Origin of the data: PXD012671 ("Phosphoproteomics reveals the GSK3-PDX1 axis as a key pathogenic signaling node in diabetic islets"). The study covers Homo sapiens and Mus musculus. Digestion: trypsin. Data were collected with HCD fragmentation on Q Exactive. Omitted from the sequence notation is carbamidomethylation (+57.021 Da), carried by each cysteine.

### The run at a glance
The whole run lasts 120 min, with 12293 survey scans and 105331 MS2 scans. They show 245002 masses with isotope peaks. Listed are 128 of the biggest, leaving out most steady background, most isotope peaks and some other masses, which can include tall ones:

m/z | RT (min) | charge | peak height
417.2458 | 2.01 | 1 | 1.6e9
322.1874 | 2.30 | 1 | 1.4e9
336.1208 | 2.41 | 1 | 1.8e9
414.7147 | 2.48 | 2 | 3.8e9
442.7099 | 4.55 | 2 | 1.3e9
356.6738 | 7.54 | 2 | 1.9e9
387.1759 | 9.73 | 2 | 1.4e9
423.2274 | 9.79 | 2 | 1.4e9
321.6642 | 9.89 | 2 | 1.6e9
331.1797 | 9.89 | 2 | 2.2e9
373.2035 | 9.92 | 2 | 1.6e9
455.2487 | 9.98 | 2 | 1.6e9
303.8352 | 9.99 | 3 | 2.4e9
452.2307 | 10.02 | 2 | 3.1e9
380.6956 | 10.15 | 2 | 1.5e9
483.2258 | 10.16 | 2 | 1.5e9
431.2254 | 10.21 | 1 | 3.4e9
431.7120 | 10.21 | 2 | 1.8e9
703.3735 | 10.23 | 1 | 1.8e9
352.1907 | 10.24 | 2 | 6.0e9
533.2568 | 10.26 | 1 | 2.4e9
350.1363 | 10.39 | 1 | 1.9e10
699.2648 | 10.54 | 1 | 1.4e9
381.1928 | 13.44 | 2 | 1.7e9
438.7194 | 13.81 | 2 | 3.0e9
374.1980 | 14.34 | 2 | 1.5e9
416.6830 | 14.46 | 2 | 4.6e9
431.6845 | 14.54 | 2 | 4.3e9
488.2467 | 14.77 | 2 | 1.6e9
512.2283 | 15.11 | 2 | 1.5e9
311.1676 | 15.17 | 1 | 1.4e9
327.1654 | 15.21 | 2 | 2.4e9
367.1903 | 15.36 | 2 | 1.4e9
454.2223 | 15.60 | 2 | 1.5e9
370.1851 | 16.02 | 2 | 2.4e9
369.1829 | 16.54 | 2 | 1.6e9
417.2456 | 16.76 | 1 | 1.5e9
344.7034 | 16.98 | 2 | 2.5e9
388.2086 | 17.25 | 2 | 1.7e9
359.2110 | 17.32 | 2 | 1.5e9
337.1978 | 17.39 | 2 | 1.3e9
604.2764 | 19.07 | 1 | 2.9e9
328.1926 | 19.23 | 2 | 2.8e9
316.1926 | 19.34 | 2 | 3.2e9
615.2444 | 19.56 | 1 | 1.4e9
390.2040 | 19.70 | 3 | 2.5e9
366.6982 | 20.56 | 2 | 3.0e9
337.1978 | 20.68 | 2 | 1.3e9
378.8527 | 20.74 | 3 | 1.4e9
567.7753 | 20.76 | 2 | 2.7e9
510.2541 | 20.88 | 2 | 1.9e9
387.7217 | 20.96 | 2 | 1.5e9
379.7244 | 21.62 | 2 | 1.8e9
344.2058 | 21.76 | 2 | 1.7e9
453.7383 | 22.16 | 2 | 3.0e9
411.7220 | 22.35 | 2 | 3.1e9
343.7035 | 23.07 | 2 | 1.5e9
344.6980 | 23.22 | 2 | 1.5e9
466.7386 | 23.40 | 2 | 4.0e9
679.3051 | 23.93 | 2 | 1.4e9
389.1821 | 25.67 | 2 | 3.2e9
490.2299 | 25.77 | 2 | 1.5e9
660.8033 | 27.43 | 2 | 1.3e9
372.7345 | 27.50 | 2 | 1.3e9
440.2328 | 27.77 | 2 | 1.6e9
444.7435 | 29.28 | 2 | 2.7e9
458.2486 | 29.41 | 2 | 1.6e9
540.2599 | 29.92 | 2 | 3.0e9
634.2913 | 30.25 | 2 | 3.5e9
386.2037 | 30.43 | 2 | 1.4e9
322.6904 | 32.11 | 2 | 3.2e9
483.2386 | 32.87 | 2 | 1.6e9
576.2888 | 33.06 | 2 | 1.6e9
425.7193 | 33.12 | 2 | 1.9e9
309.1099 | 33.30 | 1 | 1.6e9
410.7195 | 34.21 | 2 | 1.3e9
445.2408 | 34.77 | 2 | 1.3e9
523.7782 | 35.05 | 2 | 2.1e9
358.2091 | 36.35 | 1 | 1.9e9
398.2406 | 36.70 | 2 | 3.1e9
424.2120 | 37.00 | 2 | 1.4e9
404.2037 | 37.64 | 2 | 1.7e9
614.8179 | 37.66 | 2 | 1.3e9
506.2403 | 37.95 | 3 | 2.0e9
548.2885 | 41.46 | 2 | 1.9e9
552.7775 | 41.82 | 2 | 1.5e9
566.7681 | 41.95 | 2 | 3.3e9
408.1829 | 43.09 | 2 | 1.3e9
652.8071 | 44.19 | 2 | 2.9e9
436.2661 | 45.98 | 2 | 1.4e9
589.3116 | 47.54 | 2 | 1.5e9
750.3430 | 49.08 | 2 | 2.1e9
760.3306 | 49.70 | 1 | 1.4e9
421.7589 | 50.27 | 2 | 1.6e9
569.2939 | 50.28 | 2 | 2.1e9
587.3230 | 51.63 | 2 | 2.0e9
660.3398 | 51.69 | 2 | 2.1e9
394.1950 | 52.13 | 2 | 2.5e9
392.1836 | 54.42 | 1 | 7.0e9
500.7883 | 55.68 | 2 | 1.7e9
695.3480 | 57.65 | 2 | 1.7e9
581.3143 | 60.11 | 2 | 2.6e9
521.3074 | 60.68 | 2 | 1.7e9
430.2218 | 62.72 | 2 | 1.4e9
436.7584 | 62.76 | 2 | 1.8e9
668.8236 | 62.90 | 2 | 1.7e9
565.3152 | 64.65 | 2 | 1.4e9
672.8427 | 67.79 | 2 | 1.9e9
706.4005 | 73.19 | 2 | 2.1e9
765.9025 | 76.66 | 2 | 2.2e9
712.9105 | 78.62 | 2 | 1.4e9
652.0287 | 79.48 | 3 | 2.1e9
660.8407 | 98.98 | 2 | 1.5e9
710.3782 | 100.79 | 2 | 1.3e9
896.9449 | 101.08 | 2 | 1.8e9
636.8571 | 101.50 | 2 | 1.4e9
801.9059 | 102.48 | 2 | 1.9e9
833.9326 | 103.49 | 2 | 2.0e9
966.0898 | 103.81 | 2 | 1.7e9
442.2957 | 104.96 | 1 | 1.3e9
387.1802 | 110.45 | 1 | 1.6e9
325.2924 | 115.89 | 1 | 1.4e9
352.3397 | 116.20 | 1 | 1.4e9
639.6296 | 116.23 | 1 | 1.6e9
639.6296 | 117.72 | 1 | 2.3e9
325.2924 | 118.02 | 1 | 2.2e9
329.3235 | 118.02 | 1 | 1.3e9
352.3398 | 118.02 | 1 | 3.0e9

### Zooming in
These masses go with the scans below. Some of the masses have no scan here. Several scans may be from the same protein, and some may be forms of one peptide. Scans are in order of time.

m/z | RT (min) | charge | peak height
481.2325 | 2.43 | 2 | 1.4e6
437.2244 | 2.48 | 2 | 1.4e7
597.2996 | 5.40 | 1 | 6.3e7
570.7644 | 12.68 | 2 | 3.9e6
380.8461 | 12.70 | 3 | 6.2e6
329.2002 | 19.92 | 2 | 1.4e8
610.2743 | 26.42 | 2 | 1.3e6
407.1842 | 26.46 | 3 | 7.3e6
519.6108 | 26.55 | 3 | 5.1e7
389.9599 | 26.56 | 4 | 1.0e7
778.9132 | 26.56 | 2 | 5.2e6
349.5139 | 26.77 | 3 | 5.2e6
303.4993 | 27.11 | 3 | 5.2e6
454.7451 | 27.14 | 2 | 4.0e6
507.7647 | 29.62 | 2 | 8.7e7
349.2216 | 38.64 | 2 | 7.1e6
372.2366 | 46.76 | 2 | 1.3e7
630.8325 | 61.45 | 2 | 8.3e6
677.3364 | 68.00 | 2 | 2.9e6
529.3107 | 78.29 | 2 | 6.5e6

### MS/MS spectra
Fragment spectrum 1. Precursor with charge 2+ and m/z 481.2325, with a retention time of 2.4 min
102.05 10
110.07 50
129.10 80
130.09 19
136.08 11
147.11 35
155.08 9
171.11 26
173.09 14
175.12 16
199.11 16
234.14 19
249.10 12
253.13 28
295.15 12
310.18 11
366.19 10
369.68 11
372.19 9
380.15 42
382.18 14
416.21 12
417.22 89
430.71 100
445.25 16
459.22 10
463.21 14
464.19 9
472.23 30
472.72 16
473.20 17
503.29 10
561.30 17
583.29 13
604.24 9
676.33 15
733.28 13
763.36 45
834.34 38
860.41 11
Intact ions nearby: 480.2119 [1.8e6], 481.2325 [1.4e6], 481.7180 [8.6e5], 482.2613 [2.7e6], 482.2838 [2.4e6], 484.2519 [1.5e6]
Possible identities: {"TPSDEREK": "99%"}
From: Phosphatase and actin regulator 4 (PHACTR4, Q8IZ21)
Peak labels: y7^2 (430.71), y1-H2O (129.10), y6 (763.36), y1 (147.11), p-H2O^2 (472.23), a2 (171.11), y1-NH3 (130.09), y4 (561.30), p-NH3^2 (472.72), b2 (199.11), y5 (676.33), y6^2 (382.18), y7 (860.41), Imm-E (102.05)

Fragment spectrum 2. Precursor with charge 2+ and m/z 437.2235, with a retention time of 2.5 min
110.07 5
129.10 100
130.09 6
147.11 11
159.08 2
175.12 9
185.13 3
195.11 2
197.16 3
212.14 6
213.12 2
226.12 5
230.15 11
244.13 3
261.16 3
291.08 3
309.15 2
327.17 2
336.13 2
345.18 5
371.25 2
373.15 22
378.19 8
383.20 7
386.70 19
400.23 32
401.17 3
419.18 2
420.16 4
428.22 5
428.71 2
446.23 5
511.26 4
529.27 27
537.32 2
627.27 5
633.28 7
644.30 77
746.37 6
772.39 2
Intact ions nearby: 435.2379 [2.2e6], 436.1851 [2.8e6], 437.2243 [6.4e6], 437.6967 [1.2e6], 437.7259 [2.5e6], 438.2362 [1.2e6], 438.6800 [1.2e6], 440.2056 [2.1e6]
Possible identities: {"TKDEPQR": "99%"}
From: CD9 antigen (CD9, P21926)
Peak labels: y5 (644.30), y3 (400.23), y4 (529.27), y6^2 (386.70), b2 (230.15), y1 (175.12), y6-NH3^2 (378.19), y3-NH3 (383.20), b2-H2O (212.14), p-H2O^2 (428.22), b3 (345.18), internal PQ (226.12), y5-NH3 (627.27), y4-H2O (511.26), internal KD (244.13), p-NH3^2 (428.71), b3-H2O (327.17), b2-NH3 (213.12), y6 (772.39)

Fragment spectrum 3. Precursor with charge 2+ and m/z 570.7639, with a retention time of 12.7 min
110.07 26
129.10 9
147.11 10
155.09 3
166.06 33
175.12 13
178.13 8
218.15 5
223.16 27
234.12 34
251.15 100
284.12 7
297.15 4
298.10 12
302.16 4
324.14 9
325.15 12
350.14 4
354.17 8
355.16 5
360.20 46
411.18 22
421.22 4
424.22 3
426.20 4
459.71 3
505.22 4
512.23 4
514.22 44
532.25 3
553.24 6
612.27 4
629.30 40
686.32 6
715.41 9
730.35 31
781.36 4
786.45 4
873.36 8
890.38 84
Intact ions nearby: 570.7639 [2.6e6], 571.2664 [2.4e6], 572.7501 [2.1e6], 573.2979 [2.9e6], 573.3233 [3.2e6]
Possible identities: {"LHCTPGDGQR": "99%"}
From: 2',5'-phosphodiesterase 12 (PDE12, Q6L8Q7)
Peak labels: b2 (251.15), y8 (890.38), y3 (360.20), y9^2 (514.22), y6 (629.30), y7 (730.35), a2 (223.16), Imm-H (110.07), b3 (411.18), y1 (175.12), internal HC (298.10), y8-NH3 (873.36), b4 (512.23), y6-NH3 (612.27), y5 (532.25)

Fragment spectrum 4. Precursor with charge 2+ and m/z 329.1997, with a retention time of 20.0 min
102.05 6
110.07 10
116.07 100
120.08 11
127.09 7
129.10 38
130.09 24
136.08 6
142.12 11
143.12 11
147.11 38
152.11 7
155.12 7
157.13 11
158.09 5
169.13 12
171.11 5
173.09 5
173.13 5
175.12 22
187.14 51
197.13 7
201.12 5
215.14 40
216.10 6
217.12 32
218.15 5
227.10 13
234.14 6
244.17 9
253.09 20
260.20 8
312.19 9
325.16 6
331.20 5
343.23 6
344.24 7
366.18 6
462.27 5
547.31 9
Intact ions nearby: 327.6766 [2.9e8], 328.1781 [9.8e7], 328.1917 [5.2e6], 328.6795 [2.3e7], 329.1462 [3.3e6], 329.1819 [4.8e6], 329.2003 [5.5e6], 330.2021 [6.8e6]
Possible identities: no reliable match

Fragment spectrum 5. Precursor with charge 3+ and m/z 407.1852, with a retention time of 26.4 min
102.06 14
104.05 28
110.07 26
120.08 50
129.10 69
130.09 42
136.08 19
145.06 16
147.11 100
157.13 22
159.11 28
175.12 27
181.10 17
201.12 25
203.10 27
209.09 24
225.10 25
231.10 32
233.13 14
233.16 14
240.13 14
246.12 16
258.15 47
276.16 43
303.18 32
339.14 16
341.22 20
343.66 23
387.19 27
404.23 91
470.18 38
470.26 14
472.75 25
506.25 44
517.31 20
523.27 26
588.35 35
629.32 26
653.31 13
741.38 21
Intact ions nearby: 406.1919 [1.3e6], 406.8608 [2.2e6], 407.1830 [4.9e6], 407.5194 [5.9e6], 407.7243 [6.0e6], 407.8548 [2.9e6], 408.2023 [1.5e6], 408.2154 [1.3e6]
Possible identities: {"MSHGGPFTEEK": "99%"}
From: Solute carrier family 15 member 4 (SLC15A4, Q8N697)
Peak labels: y1 (147.11), y1-H2O (129.10), Imm-F (120.08), y2-H2O (258.15), y4 (506.25), y2 (276.16), y1-NH3 (130.09), b5 (470.18), internal TE (231.10), Imm-M (104.05), y3-H2O (387.19), y3^2 (203.10), Imm-H (110.07), internal SH (225.10), internal SHGG (339.14), Imm-E (102.06), y5 (653.31)

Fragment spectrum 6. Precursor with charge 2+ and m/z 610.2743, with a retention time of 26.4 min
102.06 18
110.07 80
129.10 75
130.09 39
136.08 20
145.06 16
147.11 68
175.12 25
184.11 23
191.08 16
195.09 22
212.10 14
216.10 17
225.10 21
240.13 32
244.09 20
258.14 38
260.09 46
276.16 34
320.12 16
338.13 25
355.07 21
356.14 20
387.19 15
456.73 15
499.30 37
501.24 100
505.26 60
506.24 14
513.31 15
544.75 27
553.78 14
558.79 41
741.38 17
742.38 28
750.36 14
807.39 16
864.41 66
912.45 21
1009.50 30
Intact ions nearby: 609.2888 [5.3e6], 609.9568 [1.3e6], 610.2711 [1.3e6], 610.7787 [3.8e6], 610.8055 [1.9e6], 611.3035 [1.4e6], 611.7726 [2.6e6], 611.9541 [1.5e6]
Same neutral mass as scan 5, at another charge and at about the same time. Recurring here: that scan's y1, y2 and y4.
Possible identities: {"MSHGGPFTEEK": "99%"}
From: Solute carrier family 15 member 4 (SLC15A4, Q8N697)
Peak labels: y9^2 (501.24), Imm-H (110.07), y1-H2O (129.10), y1 (147.11), y8 (864.41), y1-NH3 (130.09), y2-H2O (258.14), y2 (276.16), y10^2 (544.75), b3-H2O (338.13), internal HG (195.09), internal SH (225.10), b3 (356.14), Imm-E (102.06), y7 (807.39), a2 (191.08), y3-H2O (387.19), y4 (506.24), y6 (750.36), internal GGP (212.10)

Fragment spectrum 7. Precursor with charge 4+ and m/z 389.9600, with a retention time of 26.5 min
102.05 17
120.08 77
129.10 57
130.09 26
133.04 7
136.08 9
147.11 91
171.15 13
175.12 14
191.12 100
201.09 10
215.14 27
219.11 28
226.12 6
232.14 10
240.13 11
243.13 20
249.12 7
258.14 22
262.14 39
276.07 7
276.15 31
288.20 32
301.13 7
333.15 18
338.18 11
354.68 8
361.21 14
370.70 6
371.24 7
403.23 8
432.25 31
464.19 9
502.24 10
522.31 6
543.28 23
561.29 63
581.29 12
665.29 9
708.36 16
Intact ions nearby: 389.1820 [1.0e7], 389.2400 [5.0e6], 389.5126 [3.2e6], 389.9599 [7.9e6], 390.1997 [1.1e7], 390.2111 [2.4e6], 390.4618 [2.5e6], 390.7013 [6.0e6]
Possible identities: {"KIGEEEIQKPEEK": "90%"}
From: Splicing factor 3A subunit 1 (SF3A1, Q15459)
Peak labels: y1 (147.11), y1-H2O (129.10), y2 (276.15), y1-NH3 (130.09), y2-H2O (258.14), Imm-E (102.05), y4 (502.24), y6-H2O^2 (370.70)
Further peaks fit a co-eluting peptide: AFEAVDK, 2+, precursor 390.20. Ions: b2 (219.11), y2 (262.14), y3 (361.21), y4 (432.25), y5 (561.29), y6 (708.36)

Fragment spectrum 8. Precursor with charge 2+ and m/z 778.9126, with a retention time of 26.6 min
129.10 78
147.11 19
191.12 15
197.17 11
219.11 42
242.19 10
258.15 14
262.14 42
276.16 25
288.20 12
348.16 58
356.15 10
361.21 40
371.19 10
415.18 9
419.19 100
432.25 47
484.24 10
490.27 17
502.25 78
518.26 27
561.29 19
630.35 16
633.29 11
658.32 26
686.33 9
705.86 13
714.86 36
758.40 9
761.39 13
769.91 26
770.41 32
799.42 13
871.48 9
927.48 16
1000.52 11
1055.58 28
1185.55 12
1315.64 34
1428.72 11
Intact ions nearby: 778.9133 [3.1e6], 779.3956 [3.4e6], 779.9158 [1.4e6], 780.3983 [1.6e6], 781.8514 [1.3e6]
Same neutral mass as scan 7, at another charge and at about the same time. Shared peaks include scan 7's y1, y2 and y4.
Possible identities: {"KIGEEEIQKPEEK": "99%"}
From: Splicing factor 3A subunit 1 (SF3A1, Q15459)
Peak labels: y1-H2O (129.10), y4 (502.25), y12^2 (714.86), y11 (1315.64), p-NH3^2 (770.41), b9 (1055.58), y11^2 (658.32), p-H2O^2 (769.91), y2 (276.16), y1 (147.11), b8 (927.48), y5 (630.35), y2-H2O (258.15), b7 (799.42), b12^2 (705.86), y12 (1428.72), y8 (1000.52), y6-NH3^2 (371.19), b2 (242.19), y4-H2O (484.24), internal PEE (356.15), y7 (871.48), y6 (758.40)

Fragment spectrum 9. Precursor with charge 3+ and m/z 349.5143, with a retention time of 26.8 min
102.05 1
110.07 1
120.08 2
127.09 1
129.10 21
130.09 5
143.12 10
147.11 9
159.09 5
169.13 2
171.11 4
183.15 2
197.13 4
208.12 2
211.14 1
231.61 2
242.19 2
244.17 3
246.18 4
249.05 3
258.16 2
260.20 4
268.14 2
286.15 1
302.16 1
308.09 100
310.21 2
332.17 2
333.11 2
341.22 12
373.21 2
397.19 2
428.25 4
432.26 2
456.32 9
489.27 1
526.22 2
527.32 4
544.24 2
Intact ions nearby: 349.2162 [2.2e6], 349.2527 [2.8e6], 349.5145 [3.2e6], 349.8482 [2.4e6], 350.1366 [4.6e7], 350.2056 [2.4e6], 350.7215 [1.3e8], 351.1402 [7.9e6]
Possible identities: {"EREEAWVK": "99%"}
From: Serine/threonine-protein phosphatase 2A 56 kDa regulatory subunit gamma isoform (PPP2R5C, Q13362)
Peak labels: y1-H2O (129.10), y1 (147.11), y1-NH3 (130.09), Imm-W (159.09), y2 (246.18), a2 (258.16), y3-NH3^2 (208.12), y3 (432.26), b4-H2O (526.22), b2-H2O (268.14), b4 (544.24), b3-H2O (397.19), a1 (102.05), b2 (286.15)

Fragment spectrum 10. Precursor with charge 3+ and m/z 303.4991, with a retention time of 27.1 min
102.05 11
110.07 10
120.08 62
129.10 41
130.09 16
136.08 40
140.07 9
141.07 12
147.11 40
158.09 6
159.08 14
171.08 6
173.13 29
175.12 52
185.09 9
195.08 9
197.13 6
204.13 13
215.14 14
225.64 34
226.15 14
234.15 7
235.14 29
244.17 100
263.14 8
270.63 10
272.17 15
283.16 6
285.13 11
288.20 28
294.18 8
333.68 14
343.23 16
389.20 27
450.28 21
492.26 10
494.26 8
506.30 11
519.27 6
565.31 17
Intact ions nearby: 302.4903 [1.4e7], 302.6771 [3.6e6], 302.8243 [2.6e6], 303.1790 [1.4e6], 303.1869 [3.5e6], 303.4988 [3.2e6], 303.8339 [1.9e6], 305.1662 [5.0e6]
Possible identities: {"LETDFKR": "98%"}
From: Vesicle transport through interaction with t-SNAREs homolog 1A (VTI1A, Q96AJ9)
Peak labels: Imm-F (120.08), y1 (175.12), y3^2 (225.64), y6-H2O^2 (389.20), y3 (450.28), y4 (565.31), a2 (215.14), y5^2 (333.68), Imm-E (102.05), y4^2 (283.16), y1-NH3 (158.09)

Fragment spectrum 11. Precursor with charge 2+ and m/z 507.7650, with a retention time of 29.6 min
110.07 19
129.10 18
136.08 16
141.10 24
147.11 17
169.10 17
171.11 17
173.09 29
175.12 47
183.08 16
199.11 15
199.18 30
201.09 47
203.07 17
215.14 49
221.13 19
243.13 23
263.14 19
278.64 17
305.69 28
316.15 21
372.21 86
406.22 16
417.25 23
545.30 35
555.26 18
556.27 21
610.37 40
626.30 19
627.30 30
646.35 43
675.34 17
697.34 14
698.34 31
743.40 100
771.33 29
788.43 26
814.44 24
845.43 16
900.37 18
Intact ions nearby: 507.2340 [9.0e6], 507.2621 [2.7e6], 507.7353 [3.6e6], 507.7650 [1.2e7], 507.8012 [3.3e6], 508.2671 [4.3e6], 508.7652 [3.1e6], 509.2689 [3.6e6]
Possible identities: {"TSSEPPAGLR": "60%"}
From: BLOC-1-related complex subunit 6 (BORCS6, Q96GS4), if the peptide is right
Peak labels: y1 (175.12), y6 (610.37), y6^2 (305.69)

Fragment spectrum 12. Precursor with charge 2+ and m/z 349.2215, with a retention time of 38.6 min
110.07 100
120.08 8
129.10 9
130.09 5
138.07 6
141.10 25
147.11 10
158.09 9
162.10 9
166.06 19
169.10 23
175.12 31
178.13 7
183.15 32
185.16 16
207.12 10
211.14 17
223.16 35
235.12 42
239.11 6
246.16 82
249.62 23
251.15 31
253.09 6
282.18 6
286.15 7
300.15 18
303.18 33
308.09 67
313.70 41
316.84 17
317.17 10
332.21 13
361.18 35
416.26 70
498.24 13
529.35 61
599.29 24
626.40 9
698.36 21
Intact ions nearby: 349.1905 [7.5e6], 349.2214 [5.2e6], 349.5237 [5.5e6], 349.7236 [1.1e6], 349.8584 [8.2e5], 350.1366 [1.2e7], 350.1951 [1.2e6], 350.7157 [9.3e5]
Possible identities: {"APLLGAR": "99%"}
From: Solute carrier family 15 member 4 (SLC15A4, Q8N697)
Peak labels: y2 (246.16), y4 (416.26), y5 (529.35), y6^2 (313.70), y3 (303.18), y1 (175.12), a2 (141.10), b2 (169.10), y1-NH3 (158.09), y6 (626.40), y3-NH3 (286.15), b3 (282.18)

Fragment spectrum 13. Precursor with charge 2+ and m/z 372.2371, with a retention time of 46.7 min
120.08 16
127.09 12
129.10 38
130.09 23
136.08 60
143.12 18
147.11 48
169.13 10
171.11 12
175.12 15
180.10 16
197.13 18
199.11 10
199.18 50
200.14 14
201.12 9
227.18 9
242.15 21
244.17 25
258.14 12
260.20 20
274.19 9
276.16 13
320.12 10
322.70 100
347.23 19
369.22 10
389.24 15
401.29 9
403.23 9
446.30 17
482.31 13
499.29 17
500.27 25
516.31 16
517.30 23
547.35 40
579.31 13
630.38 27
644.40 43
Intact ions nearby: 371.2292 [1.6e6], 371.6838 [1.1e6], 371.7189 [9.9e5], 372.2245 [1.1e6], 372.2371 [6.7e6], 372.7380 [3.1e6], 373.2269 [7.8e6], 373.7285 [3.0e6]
Possible identities: {"VPTVSLK": "99%"}
From: TATA element modulatory factor (TMF1, P82094)
Peak labels: y6^2 (322.70), y1 (147.11), y6 (644.40), y5 (547.35), y1-H2O (129.10), y1-NH3 (130.09), y2 (260.20), y3 (347.23), b2 (197.13), y4 (446.30), a2 (169.13)

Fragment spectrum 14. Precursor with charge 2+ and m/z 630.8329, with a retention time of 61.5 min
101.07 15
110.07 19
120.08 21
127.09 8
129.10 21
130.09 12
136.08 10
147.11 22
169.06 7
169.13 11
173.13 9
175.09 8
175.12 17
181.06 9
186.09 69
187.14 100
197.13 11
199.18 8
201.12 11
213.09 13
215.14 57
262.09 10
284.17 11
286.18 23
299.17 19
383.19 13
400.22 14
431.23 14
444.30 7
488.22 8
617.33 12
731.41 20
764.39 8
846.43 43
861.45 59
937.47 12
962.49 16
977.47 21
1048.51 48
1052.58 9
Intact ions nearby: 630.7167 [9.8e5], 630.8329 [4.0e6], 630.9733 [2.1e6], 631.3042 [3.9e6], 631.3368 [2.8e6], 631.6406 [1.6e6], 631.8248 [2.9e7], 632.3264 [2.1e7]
Possible identities: {"ANITPFGADQVK": "99%"}
From: Solute carrier family 15 member 4 (SLC15A4, Q8N697)
Peak labels: b2 (186.09), y8 (861.45), y1 (147.11), y1-H2O (129.10), Imm-F (120.08), b3 (299.17), y9 (962.49), Imm-Q (101.07), y8^2 (431.23), b4 (400.22), b4-NH3 (383.19), y1-NH3 (130.09), y6 (617.33), internal PFGAD (488.22), y7 (764.39), b2-NH3 (169.06)

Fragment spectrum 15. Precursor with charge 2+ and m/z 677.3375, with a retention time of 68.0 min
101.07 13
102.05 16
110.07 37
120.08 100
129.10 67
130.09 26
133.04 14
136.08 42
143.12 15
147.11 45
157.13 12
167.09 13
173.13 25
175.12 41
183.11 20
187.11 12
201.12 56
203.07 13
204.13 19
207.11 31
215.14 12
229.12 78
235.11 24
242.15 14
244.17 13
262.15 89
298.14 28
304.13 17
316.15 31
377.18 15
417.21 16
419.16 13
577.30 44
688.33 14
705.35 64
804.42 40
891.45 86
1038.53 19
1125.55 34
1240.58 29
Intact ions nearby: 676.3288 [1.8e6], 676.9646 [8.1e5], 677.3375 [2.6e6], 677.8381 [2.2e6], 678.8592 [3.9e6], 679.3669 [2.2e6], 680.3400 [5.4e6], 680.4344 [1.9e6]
Possible identities: {"IDSFSVQSLDSR": "99%"}
From: TATA element modulatory factor (TMF1, P82094)
Peak labels: Imm-F (120.08), y2 (262.15), y8 (891.45), b2 (229.12), y6 (705.35), a2 (201.12), y5 (577.30), y1 (175.12), y7 (804.42), y10 (1125.55), b3 (316.15), internal SF-CO (207.11), y11 (1240.58), b3-H2O (298.14), internal SF (235.11), y9 (1038.53), y3 (377.18), y6-NH3 (688.33), internal DS (203.07), Imm-Q (101.07), internal SV (187.11)

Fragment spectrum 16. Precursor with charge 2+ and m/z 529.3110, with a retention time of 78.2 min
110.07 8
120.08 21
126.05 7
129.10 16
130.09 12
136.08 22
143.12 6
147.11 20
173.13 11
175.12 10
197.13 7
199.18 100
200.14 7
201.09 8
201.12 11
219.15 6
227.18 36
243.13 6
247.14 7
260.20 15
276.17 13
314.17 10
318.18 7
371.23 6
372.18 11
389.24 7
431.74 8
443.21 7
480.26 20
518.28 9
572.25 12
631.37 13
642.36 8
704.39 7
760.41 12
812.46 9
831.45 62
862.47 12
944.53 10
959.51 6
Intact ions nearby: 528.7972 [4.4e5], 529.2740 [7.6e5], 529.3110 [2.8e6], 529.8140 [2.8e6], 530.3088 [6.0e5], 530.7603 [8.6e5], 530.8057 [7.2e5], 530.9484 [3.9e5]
Possible identities: {"ILEALEIEK": "95%"}
From: Kinesin-like protein KIF14 (Kif14, L0N7N1, Mus musculus)
Peak labels: a2 (199.18), y7 (831.45), b2 (227.18), y1 (147.11), y1-H2O (129.10), y5 (631.37), y1-NH3 (130.09), internal EIE (372.18), internal LEA (314.17), y8 (944.53), y4 (518.28), internal EA (201.09), y3 (389.24), internal EALE (443.21), y3-H2O (371.23), internal LE (243.13)

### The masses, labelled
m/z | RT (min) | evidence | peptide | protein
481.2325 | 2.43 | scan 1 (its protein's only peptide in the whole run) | TPSDEREK | PHACTR4 (rests on one peptide)
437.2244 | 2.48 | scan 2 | TKDEPQR | CD9
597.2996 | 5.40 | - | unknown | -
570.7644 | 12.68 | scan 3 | LHCTPGDGQR | PDE12
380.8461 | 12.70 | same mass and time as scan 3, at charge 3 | LHCTPGDGQR | PDE12
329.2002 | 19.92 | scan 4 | unknown | -
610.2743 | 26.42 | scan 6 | MSHGGPFTEEK | SLC15A4
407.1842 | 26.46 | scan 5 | MSHGGPFTEEK | SLC15A4
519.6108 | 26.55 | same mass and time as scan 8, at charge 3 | KIGEEEIQKPEEK | SF3A1
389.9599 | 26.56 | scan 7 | KIGEEEIQKPEEK | SF3A1
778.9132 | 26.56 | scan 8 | KIGEEEIQKPEEK | SF3A1
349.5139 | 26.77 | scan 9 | EREEAWVK | PPP2R5C
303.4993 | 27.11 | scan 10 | LETDFKR | VTI1A
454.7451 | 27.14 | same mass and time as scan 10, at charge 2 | LETDFKR | VTI1A
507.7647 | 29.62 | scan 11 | TSSEPPAGLR (uncertain) | BORCS6, if the peptide is right
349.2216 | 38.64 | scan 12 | APLLGAR | SLC15A4
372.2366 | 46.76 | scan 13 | VPTVSLK | TMF1
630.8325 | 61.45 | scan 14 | ANITPFGADQVK | SLC15A4
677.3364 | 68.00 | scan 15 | IDSFSVQSLDSR | TMF1
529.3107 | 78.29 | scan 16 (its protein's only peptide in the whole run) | ILEALEIEK | Kif14 (rests on one peptide)

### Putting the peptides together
- Scans 5, 6, 12 and 14: 3 peptides of Solute carrier family 15 member 4 (SLC15A4, Q8N697). These scans cover residues 12-18, 173-184 and 301-311 of its 577 residues.
- Scans 13 and 15: 2 peptides of TATA element modulatory factor (TMF1, P82094). These scans cover residues 189-195 and 326-337 of its 1093 residues.